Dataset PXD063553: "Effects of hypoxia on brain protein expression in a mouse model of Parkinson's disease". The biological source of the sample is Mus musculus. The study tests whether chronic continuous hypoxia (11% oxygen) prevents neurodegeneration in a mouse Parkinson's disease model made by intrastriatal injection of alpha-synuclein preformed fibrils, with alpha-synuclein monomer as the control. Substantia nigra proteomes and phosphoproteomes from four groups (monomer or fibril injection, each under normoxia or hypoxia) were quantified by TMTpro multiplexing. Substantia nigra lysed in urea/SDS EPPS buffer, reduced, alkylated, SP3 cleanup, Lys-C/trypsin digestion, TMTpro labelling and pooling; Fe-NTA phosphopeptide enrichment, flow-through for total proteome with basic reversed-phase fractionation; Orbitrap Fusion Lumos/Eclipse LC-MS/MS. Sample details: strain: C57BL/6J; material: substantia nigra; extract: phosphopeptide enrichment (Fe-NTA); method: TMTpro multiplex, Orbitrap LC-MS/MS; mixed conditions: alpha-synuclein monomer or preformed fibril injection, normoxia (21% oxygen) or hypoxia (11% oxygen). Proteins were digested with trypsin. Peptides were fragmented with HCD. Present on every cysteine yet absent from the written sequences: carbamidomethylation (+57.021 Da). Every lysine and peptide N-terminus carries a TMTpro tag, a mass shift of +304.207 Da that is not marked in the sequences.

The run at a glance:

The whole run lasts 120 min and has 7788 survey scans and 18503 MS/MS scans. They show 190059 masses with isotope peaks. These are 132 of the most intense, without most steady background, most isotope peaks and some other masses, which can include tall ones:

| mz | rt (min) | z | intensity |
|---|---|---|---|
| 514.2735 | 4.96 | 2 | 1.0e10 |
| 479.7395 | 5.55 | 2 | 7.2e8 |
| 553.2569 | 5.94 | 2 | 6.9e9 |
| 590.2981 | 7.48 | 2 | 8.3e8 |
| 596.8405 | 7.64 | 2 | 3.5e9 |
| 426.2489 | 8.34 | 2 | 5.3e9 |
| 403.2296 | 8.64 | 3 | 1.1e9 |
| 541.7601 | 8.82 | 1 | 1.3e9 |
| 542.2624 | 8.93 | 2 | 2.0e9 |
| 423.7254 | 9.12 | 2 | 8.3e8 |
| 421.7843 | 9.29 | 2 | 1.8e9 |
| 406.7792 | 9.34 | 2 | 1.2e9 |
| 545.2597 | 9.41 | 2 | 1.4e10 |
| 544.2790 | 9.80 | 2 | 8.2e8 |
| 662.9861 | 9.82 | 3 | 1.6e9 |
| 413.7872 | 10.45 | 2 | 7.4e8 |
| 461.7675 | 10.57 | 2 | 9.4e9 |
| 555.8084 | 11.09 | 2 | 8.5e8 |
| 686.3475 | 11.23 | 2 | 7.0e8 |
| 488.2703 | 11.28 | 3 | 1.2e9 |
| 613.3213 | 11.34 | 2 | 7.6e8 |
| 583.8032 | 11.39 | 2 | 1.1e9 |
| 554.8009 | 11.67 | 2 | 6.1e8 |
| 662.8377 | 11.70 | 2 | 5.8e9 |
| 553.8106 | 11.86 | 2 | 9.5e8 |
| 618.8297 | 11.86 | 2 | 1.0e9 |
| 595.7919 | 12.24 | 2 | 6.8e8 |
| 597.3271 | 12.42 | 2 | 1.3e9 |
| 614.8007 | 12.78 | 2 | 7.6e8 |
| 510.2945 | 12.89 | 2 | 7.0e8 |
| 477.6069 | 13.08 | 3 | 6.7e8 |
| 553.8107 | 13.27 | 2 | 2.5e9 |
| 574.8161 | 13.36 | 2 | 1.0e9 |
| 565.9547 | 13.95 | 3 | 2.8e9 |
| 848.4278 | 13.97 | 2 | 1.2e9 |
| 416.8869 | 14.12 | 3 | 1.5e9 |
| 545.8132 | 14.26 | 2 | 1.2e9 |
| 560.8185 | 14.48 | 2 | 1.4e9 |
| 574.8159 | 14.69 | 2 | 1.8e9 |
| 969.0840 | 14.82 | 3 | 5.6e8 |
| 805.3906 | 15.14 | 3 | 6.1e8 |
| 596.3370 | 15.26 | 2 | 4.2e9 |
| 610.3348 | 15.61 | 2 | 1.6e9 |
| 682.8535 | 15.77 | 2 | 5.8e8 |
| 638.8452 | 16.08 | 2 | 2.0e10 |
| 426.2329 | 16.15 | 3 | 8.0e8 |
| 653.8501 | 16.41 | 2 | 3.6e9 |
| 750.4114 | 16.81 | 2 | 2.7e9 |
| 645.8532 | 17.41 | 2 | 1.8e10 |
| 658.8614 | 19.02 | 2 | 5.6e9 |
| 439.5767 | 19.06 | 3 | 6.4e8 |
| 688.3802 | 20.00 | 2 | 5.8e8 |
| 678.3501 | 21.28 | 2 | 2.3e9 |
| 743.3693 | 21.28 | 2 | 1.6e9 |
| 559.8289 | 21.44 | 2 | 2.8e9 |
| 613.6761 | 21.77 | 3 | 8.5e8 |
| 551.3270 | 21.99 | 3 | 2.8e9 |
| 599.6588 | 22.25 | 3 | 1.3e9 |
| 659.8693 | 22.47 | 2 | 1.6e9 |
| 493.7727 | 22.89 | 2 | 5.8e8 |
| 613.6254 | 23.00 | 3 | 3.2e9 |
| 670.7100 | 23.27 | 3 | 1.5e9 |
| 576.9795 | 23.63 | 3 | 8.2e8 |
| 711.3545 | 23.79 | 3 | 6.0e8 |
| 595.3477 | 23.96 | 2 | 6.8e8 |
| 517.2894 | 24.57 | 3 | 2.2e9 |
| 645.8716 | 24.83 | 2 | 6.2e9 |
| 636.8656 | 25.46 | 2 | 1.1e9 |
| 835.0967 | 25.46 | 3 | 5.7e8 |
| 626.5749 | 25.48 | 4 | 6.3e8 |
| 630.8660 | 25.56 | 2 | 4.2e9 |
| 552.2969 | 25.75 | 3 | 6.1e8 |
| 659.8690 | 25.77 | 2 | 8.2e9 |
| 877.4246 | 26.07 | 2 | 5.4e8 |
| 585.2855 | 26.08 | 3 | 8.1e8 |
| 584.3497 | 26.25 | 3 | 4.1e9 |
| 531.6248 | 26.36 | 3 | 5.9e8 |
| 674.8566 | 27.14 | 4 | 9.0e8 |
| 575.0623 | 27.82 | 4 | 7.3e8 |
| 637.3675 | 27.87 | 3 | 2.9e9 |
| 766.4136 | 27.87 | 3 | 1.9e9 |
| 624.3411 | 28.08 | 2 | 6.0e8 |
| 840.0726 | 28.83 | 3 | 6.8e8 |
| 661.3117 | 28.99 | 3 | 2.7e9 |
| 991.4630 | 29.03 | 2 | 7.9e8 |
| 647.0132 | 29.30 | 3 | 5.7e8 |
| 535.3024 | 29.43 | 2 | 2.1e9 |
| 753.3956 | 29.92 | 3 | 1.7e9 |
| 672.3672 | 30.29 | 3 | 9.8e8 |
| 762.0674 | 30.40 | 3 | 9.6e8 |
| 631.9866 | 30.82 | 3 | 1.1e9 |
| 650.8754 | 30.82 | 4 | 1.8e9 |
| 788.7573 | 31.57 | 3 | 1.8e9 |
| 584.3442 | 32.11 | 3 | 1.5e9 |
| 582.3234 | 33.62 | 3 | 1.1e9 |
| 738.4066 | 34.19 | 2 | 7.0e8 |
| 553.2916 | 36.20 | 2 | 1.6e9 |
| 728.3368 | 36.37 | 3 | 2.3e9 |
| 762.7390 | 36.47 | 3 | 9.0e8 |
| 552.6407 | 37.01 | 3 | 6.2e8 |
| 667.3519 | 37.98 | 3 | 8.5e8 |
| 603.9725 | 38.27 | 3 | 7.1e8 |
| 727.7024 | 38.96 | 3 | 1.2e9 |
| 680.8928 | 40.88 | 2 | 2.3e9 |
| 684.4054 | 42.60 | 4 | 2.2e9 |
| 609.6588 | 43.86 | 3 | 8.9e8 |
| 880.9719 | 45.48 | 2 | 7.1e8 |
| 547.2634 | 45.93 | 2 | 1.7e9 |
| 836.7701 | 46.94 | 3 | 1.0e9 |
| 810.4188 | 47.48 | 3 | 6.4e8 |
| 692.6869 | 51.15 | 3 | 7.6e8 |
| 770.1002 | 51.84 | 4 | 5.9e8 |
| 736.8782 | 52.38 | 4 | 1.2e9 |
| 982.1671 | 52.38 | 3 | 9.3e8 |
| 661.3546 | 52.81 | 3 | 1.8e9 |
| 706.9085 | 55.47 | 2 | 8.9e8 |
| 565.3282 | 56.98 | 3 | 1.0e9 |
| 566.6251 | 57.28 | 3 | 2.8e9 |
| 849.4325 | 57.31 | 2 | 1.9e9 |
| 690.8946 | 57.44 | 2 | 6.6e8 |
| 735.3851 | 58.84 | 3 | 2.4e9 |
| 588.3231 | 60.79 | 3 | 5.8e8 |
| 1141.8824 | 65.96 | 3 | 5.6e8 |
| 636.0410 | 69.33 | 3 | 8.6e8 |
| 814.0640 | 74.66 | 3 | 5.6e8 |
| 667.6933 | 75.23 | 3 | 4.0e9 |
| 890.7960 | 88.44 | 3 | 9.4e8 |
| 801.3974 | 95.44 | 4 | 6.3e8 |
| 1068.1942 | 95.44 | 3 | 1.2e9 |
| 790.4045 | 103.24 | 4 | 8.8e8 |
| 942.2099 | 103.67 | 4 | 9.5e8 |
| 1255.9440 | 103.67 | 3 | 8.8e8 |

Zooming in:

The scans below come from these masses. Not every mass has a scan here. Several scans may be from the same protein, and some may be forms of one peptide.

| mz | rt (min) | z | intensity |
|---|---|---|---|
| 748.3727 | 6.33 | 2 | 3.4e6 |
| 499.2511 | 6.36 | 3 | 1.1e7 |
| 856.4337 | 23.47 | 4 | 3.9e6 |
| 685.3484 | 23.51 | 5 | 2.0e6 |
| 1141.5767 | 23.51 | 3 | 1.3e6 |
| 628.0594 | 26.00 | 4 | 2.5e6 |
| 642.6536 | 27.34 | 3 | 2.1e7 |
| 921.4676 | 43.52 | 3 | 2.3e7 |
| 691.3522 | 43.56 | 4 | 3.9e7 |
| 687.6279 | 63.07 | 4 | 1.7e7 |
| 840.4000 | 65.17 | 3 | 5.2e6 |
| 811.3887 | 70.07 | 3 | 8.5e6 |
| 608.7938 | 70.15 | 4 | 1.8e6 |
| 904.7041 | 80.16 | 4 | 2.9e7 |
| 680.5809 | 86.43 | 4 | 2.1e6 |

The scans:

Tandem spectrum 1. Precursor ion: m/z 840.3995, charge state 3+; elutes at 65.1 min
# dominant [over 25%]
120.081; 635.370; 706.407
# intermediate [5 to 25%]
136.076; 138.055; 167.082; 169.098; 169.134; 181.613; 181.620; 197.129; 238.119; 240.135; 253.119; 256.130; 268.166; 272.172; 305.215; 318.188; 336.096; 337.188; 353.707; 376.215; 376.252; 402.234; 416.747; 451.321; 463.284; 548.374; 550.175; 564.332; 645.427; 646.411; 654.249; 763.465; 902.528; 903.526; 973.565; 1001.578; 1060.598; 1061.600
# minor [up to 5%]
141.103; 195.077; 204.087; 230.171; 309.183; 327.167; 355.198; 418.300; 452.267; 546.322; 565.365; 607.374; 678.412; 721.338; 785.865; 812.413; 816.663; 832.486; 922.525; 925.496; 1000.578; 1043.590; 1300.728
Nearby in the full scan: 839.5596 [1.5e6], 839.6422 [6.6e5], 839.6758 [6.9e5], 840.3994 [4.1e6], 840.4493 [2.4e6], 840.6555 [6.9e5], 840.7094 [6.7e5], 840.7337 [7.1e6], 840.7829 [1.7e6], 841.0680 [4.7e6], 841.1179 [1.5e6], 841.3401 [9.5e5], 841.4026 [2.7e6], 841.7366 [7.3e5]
Assignment: ASTAAPVASPAAPS[+79.9663]PGSSGGGGFFS
Chance of being right: 60%
Not ruled out: ASTAAPVASPAAPSPGSS[+79.9663]GGGGFFS, 15%; ASTAAPVASPAAPSPGS[+79.9663]SGGGGFFS, 15%
The doubt is over which residue is modified.
Fragments explained for the leading candidate: 706.407 [b5]; 120.081 [immonium F]; 635.370 [b4]; 253.119 [y2]; 169.134 [PV-CO internal]; 197.129 [PV internal]; 169.098 [AP internal]; 268.166 [APV internal]; 902.528 [b7]; 564.332 [b3]; 376.252 [b1]; 240.135 [AAP internal]; 1061.600 [b9 M+1]; 305.215 [intact tag]; 973.565 [b8]; 336.096 [APS[+79.9663] internal]; 1060.598 [b9]; 238.119 [ASP-H2O internal]; 463.284 [b2]; 337.188 [PAAP internal]; 256.130 [ASP internal]; 355.198 [PVAS internal]; 607.374 [a4]; 678.412 [a5]; 546.322 [b3-H2O]; 141.103 [AP-CO internal]; 327.167 [ASPA internal]

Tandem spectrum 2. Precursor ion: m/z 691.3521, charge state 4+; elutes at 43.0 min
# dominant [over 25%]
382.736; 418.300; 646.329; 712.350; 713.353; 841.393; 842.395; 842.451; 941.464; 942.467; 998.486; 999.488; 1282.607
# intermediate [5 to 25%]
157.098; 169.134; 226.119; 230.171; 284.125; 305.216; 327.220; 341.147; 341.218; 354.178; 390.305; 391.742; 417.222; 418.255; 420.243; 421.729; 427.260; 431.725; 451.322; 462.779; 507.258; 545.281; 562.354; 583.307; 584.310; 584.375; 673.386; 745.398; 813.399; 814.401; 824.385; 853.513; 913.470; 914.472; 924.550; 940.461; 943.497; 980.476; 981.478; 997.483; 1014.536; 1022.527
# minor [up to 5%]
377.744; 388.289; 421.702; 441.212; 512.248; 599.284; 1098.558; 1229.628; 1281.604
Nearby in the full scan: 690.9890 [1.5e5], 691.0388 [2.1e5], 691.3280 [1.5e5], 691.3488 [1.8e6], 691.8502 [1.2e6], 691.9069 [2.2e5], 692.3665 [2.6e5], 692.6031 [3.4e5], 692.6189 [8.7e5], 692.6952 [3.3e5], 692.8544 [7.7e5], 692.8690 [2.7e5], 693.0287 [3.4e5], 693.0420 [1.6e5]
Assignment: LPS[+79.9663]PTAAPQQSASQATPVTQGQGR
Chance of being right: 98%
Peaks accounted for: 842.451 [y8]; 418.300 [b1]; 646.329 [y6]; 924.550 [b7-H3PO4]; 584.375 [b3-H3PO4]; 354.178 [PQQ internal]; 943.497 [y9]; 1014.536 [y10]; 305.216 [intact tag]; 745.398 [y7]; 417.222 [y4]; 421.729 [y8(2+)]; 1022.527 [b7]; 390.305 [a1]; 813.399 [y16-H2O(2+)]; 545.281 [y5]; 853.513 [b6-H3PO4]; 1229.628 [y12]; 512.248 [PQQSA internal]; 599.284 [PQQSAS internal]; 441.212 [PQQS internal]

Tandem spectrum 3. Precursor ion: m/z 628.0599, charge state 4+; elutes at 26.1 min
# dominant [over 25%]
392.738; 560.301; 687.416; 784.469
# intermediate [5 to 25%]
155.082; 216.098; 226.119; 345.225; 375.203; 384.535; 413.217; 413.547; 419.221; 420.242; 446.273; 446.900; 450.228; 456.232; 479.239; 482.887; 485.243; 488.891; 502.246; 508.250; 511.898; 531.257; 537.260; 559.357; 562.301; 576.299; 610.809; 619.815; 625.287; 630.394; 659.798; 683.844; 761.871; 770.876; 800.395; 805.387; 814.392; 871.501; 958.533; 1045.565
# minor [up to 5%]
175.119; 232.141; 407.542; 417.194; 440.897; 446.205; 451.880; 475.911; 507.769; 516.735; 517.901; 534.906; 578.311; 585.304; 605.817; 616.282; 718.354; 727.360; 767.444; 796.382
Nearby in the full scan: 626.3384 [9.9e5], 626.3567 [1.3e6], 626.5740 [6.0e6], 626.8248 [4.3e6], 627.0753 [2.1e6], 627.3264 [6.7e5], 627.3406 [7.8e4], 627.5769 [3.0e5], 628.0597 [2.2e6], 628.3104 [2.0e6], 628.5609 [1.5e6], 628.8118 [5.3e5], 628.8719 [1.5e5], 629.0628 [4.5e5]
Assignment: DAS[+79.9663]PGRGSHSQSSSPGALTLGR
Chance of being right: 75%
Not ruled out: DASPGRGS[+79.9663]HSQSSSPGALTLGR, 25%
The doubt is over which residue is modified.
Fragments explained for the leading candidate: 784.469 [y8]; 687.416 [y7]; 560.301 [b3-H3PO4]; 392.738 [y8(2+)]; 446.273 [y4]; 871.501 [y9]; 576.299 [b9-H3PO4(2+)]; 1045.565 [y11]; 559.357 [y5]; 958.533 [y10]; 420.242 [b1]; 630.394 [y6]; 619.815 [b10-H3PO4(2+)]; 814.392 [b14-H3PO4(2+)]; 226.119 [PGA internal]; 683.844 [b11-H3PO4(2+)]; 659.798 [b10-H2O(2+)]; 345.225 [y3]; 625.287 [b9(2+)]; 770.876 [b13-H3PO4(2+)]; 155.082 [PG internal]; 488.891 [b11(3+)]; 216.098 [SQ internal]; 727.360 [b12-H3PO4(2+)]; 507.769 [b8-H3PO4(2+)]; 175.119 [y1]; 578.311 [y12-H2O(2+)]; 232.141 [y2]; 616.282 [b9-H2O(2+)]; 417.194 [b9(3+)]; 767.444 [y8-NH3]; 517.901 [b12(3+)]; 446.205 [b10(3+)]

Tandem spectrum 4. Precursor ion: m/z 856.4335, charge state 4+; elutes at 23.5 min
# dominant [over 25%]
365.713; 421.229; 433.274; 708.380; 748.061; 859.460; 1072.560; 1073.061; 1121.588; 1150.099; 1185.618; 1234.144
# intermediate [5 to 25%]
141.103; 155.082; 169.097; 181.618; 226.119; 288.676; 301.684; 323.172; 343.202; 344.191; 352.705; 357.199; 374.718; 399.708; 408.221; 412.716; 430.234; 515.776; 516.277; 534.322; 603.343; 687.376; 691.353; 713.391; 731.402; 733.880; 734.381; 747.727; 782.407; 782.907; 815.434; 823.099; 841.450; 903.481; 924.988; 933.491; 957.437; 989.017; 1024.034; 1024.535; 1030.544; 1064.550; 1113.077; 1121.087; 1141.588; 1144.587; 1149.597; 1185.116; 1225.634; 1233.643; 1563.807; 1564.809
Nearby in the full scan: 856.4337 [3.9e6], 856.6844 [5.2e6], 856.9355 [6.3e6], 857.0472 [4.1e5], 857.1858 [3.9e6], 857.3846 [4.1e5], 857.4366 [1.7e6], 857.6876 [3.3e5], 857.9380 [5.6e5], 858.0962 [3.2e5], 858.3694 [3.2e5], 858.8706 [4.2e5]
Assignment: QTS[+79.9663]QQPAGPPAQQRPPPQGGPPQPGPGPQR
Chance of being right: 98%
Peaks accounted for: 433.274 [b1]; 708.380 [y7]; 859.460 [b5-H3PO4]; 1072.560 [y21(2+)]; 731.402 [b4-H3PO4]; 957.437 [b5]; 1233.643 [y25(2+)]; 1121.087 [y22(2+)]; 1149.597 [y23(2+)]; 226.119 [PAG internal]; 747.727 [y22(3+)]; 933.491 [y9]; 1564.809 [y16 M+1]; 782.907 [y16(2+) M+1]; 1563.807 [y16]; 603.343 [b3-H3PO4]; 516.277 [y10(2+) M+1]; 515.776 [y10(2+)]; 1185.116 [y24(2+)]; 534.322 [b2]; 691.353 [y7-NH3]; 1144.587 [y12]; 1030.544 [y10]; 323.172 [PPQ internal]; 782.407 [y16(2+)]; 734.381 [y15(2+) M+1]; 1024.034 [y20(2+)]; 733.880 [y15(2+)]

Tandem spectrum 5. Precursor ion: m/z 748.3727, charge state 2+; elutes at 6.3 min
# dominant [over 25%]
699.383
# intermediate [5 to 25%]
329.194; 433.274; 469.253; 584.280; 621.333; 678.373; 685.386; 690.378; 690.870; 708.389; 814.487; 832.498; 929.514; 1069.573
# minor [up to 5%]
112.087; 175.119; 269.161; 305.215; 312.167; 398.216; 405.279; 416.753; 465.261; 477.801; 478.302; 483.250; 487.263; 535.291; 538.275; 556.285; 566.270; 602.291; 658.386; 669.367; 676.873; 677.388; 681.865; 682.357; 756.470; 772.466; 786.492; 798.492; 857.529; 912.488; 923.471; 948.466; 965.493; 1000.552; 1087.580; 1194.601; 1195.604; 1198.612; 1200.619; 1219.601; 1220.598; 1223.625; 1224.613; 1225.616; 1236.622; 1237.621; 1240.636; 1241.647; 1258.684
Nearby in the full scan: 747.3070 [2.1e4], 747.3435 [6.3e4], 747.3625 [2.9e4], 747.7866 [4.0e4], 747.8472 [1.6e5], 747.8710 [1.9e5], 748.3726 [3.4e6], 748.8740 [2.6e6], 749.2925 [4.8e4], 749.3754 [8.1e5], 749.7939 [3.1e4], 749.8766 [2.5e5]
Assignment: QPQRDAS[+79.9663]PGR
Chance of being right: 99%
Peaks accounted for: 699.383 [parent-H3PO4(2+)]; 929.514 [b5]; 469.253 [y5-H3PO4]; 329.194 [y3]; 1069.573 [b7-H3PO4]; 433.274 [b1]; 584.280 [b7(2+)]; 814.487 [b4]; 465.261 [b5(2+)]; 175.119 [y1]; 965.493 [y9-H3PO4]; 405.279 [a1]; 912.488 [b5-NH3]; 535.291 [b7-H3PO4(2+)]; 312.167 [y3-NH3]; 1000.552 [b6]; 398.216 [y4-H3PO4]; 483.250 [y9-H3PO4(2+)]; 658.386 [b3]; 305.215 [intact tag]; 786.492 [a4]; 112.087 [immonium R-NH3]

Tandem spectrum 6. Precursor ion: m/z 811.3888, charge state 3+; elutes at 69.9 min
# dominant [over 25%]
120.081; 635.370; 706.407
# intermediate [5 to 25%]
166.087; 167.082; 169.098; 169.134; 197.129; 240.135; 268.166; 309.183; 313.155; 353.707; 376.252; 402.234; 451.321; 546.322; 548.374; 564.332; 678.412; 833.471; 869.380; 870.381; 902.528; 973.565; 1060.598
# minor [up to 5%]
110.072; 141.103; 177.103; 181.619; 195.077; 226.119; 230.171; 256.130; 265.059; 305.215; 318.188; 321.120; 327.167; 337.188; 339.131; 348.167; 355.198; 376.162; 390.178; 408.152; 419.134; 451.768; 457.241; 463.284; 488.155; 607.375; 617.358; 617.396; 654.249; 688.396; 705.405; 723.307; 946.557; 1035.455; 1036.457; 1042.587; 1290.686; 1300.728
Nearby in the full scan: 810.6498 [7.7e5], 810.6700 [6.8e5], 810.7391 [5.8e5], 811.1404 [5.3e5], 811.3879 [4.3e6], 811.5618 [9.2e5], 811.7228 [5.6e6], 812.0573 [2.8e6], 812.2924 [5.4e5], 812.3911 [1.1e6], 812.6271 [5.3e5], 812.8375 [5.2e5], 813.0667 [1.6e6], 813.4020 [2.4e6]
Assignment: ASTAAPVASPAAPS[+79.9663]PGSSGGGGFF
Chance of being right: 95%
Peaks accounted for: 706.407 [b5]; 635.370 [b4]; 120.081 [immonium F]; 564.332 [b3]; 169.134 [PV-CO internal]; 902.528 [b7]; 197.129 [PV internal]; 268.166 [APV internal]; 169.098 [AP internal]; 973.565 [b8]; 376.252 [b1]; 870.381 [y10 M+1]; 240.135 [AAP internal]; 313.155 [y2]; 1060.598 [b9]; 869.380 [y10]; 166.087 [y1]; 546.322 [b3-H2O]; 678.412 [a5]; 305.215 [intact tag]; 337.188 [PAAP internal]; 463.284 [b2]; 355.198 [PVAS internal]; 607.375 [a4]; 617.358 [b4-H2O]; 256.130 [ASP internal]; 1042.587 [b9-H2O]; 688.396 [b5-H2O]; 327.167 [ASPA internal]; 1036.457 [y12-H3PO4 M+1]; 265.059 [PS[+79.9663] internal]; 141.103 [AP-CO internal]; 419.134 [PS[+79.9663]PG internal]; 1035.455 [y12-H3PO4]

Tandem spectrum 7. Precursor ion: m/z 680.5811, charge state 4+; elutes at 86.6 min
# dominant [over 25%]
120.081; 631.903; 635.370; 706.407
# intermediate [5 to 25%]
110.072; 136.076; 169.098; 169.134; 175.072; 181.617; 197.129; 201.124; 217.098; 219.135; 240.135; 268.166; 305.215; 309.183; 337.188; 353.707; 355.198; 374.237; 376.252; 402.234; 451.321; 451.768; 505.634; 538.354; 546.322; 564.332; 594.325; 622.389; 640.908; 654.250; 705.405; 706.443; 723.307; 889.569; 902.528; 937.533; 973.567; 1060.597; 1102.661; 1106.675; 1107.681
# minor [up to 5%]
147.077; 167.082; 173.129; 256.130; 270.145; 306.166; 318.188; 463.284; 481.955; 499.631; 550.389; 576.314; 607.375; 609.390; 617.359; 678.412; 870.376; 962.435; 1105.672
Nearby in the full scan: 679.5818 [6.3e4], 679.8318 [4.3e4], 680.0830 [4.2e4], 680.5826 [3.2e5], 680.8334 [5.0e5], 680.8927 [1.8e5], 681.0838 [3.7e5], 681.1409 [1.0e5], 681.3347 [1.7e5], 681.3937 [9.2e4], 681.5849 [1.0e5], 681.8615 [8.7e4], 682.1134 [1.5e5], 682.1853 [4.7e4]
Against scan 6, the neutral mass is about 287.15 Da heavier. Recurring here: that scan's b1, b2, b3, b4, b5, b7, b8 and b9.
Assignment: ASTAAPVASPAAPS[+79.9663]PGSSGGGGFFSSL
Chance of being right: 55%
Not ruled out: ASTAAPVASPAAPSPGSS[+79.9663]GGGGFFSSL, 15%; ASTAAPVASPAAPSPGS[+79.9663]SGGGGFFSSL, 15%
The doubt is over which residue is modified.
Fragments explained for the leading candidate: 706.407 [b5]; 120.081 [immonium F]; 635.370 [b4]; 219.135 [y2]; 564.332 [b3]; 546.322 [b3-H2O]; 240.135 [AAP internal]; 268.166 [APV internal]; 902.528 [b7]; 1060.597 [b9]; 355.198 [PVAS internal]; 376.252 [b1]; 973.567 [b8]; 337.188 [PAAP internal]; 201.124 [y2-H2O]; 305.215 [intact tag]; 617.359 [b4-H2O]; 463.284 [b2]; 678.412 [a5]; 607.375 [a4]; 256.130 [ASP internal]; 306.166 [y3]

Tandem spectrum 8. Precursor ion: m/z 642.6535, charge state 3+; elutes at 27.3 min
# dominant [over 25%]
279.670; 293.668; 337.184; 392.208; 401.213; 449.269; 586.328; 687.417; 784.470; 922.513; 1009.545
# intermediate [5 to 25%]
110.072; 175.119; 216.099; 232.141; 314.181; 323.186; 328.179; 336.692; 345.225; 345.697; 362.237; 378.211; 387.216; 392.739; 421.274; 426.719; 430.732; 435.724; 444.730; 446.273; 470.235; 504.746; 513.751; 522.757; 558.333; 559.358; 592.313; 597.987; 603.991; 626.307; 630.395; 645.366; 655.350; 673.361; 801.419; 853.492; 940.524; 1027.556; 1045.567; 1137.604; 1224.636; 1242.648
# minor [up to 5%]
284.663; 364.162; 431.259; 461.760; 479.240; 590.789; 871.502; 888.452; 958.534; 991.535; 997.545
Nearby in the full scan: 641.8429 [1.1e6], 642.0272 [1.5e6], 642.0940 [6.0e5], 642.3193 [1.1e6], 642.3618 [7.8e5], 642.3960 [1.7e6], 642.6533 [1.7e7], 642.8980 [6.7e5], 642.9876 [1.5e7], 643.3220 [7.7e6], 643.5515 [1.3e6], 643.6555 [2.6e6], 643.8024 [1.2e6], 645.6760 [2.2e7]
Assignment: GSHSQSS[+79.9663]SPGALTLGR
Chance of being right: 70%
Not ruled out: GSHSQS[+79.9663]SSPGALTLGR, 15%; GSHSQSSS[+79.9663]PGALTLGR, 10%
The doubt is over which residue is modified.
Fragments explained for the leading candidate: 784.470 [y8]; 449.269 [b2]; 293.668 [b3(2+)]; 586.328 [b3]; 337.184 [b4(2+)]; 392.208 [b5-H2O(2+)]; 687.417 [y7]; 401.213 [b5(2+)]; 444.730 [b6(2+)]; 328.179 [b4-H2O(2+)]; 435.724 [b6-H2O(2+)]; 673.361 [b4]; 110.072 [immonium H]; 853.492 [y9-H2O]; 559.358 [y5]; 446.273 [y4]; 1027.556 [y11-H3PO4]; 558.333 [a3]; 940.524 [y10-H3PO4]; 630.395 [y6]; 655.350 [b4-H2O]; 522.757 [b8-H3PO4(2+)]; 216.099 [SQ internal]; 345.225 [y3]; 175.119 [y1]; 362.237 [b1]; 232.141 [y2]; 645.366 [a4]; 392.739 [y8(2+)]; 801.419 [b5]; 1242.648 [y13-H3PO4]; 421.274 [a2]; 888.452 [b6]; 431.259 [b2-H2O]; 284.663 [b3-H2O(2+)]; 479.240 [b7-H3PO4(2+)]; 871.502 [y9]

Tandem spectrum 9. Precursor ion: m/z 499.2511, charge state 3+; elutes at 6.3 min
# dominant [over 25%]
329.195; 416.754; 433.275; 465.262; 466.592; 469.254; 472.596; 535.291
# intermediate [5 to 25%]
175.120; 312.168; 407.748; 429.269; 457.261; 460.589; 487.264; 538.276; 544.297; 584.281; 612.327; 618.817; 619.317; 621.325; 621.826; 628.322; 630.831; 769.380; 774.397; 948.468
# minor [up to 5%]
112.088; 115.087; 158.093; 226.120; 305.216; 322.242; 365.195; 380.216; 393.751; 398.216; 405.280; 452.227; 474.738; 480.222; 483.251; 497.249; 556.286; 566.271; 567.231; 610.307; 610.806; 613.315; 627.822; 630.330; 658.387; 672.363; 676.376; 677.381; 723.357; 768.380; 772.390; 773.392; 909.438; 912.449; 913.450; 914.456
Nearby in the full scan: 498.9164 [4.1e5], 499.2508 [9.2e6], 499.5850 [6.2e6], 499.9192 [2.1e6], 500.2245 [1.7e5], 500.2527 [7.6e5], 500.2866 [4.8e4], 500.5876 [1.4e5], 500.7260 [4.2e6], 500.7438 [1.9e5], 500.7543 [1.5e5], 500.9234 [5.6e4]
Same neutral mass as scan 5, in a different charge state and at about the same time. Recurring here: scan 5's b1, b3, b5(2+), b7(2+), y1 and y3.
Assignment: QPQRDAS[+79.9663]PGR
Chance of being right: 99%
Peaks accounted for: 466.592 [parent-H3PO4(3+)]; 469.254 [y5-H3PO4]; 329.195 [y3]; 465.262 [b5(2+)]; 535.291 [b7-H3PO4(2+)]; 433.275 [b1]; 175.120 [y1]; 584.281 [b7(2+)]; 407.748 [b4(2+)]; 312.168 [y3-NH3]; 612.327 [b9-H3PO4(2+)]; 158.093 [y1-NH3]; 483.251 [y9-H3PO4(2+)]; 405.280 [a1]; 398.216 [y4-H3PO4]; 658.387 [b3]; 226.120 [PQ internal]; 112.088 [immonium R-NH3]; 567.231 [y5]; 305.216 [intact tag]; 497.249 [PQRD internal]

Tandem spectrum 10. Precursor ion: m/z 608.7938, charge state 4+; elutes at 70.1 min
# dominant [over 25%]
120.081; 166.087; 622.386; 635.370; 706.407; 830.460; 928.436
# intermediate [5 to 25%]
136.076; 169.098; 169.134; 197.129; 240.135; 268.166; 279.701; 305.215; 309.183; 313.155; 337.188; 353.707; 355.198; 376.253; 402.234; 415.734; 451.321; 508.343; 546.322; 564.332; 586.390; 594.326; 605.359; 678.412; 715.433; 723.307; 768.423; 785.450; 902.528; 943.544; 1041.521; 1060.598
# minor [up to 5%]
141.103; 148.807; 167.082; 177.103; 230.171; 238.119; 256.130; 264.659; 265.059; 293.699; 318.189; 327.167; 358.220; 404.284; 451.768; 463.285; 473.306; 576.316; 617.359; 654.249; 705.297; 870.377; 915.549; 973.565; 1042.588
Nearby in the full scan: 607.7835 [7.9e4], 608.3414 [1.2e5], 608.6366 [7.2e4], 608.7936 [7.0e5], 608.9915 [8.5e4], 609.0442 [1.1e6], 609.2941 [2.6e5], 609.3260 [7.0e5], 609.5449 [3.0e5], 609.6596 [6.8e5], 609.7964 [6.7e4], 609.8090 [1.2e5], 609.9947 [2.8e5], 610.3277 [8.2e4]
Same neutral mass as scan 6, in a different charge state and at about the same time. Shared peaks include that scan's b3, b4, b5, b7, b8, b9, y1 and y2.
Assignment: ASTAAPVASPAAPS[+79.9663]PGSSGGGGFF
Chance of being right: 50%
Not ruled out: ASTAAPVASPAAPSPGSS[+79.9663]GGGGFF, 20%; ASTAAPVASPAAPSPGS[+79.9663]SGGGGFF, 15%
The doubt is over which residue is modified.
Fragments explained for the leading candidate: 120.081 [immonium F]; 706.407 [b5]; 635.370 [b4]; 166.087 [y1]; 564.332 [b3]; 546.322 [b3-H2O]; 169.134 [PV-CO internal]; 268.166 [APV internal]; 197.129 [PV internal]; 785.450 [b6-H2O]; 376.253 [b1]; 169.098 [AP internal]; 355.198 [PVAS internal]; 240.135 [AAP internal]; 902.528 [b7]; 313.155 [y2]; 337.188 [PAAP internal]; 678.412 [a5]; 1060.598 [b9]; 305.215 [intact tag]; 463.285 [b2]; 973.565 [b8]; 617.359 [b4-H2O]; 256.130 [ASP internal]; 327.167 [ASPA internal]; 1042.588 [b9-H2O]; 238.119 [ASP-H2O internal]; 265.059 [PS[+79.9663] internal]; 141.103 [AP-CO internal]

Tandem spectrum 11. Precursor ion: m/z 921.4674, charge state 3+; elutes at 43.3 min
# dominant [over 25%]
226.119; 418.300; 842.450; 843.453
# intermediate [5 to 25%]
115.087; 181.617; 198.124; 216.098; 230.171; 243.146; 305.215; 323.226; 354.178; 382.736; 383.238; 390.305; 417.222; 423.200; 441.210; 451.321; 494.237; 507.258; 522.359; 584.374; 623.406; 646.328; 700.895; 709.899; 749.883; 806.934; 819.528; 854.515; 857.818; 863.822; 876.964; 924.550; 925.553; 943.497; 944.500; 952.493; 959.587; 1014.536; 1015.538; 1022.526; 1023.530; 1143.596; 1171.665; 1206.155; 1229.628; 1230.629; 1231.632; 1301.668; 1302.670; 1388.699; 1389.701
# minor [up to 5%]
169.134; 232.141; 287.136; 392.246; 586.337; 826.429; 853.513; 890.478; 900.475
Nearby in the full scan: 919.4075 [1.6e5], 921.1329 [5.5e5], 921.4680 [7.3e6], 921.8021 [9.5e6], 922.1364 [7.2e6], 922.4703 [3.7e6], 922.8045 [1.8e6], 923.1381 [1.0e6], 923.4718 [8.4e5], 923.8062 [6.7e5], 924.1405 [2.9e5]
The same neutral mass as scan 2, at another charge and at about the same time. Recurring here: scan 2's b1, b7, y4, y6, y8, y9, y10 and y12.
Assignment: LPS[+79.9663]PTAAPQQSASQATPVTQGQGR
Chance of being right: 85%
Peaks accounted for: 418.300 [b1]; 842.450 [y8]; 354.178 [PQQ internal]; 584.374 [b3-H3PO4]; 924.550 [b7-H3PO4]; 943.497 [y9]; 646.328 [y6]; 390.305 [a1]; 305.215 [intact tag]; 1022.526 [b7]; 417.222 [y4]; 1014.536 [y10]; 441.210 [PQQS internal]; 1229.628 [y12]; 232.141 [y2]; 287.136 [QSA internal]; 853.513 [b6-H3PO4]

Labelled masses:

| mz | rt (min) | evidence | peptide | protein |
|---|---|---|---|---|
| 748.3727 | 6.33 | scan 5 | QPQRDAS[+79.9663]PGR | Syn1 |
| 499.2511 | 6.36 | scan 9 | QPQRDAS[+79.9663]PGR | Syn1 |
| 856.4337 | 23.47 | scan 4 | QTS[+79.9663]QQPAGPPAQQRPPPQGGPPQPGPGPQR | Syn1 |
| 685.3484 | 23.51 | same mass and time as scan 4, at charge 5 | QTS[+79.9663]QQPAGPPAQQRPPPQGGPPQPGPGPQR | Syn1 |
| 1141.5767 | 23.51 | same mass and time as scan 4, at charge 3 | QTS[+79.9663]QQPAGPPAQQRPPPQGGPPQPGPGPQR | Syn1 |
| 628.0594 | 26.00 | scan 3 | DAS[+79.9663]PGRGSHSQSSSPGALTLGR (site uncertain) | Syn1 |
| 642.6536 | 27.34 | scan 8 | GSHSQSS[+79.9663]SPGALTLGR (site uncertain) | Syn1 |
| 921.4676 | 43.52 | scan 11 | LPS[+79.9663]PTAAPQQSASQATPVTQGQGR | Syn1 |
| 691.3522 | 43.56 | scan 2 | LPS[+79.9663]PTAAPQQSASQATPVTQGQGR | Syn1 |
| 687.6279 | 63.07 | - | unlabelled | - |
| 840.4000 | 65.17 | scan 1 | ASTAAPVASPAAPS[+79.9663]PGSSGGGGFFS (site uncertain) | Syn1 |
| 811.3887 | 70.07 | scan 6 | ASTAAPVASPAAPS[+79.9663]PGSSGGGGFF | Syn1 |
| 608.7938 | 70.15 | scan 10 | ASTAAPVASPAAPS[+79.9663]PGSSGGGGFF (site uncertain) | Syn1 |
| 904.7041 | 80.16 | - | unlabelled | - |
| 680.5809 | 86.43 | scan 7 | ASTAAPVASPAAPS[+79.9663]PGSSGGGGFFSSL (site uncertain) | Syn1 |

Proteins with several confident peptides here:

- Scans 1, 2, 3, 4, 5, 6, 7, 8, 9, 10 and 11: 8 peptides of Synapsin-1 (Syn1, O88935). These scans cover residues 54-80, 421-476 and 508-531 of its 706 residues.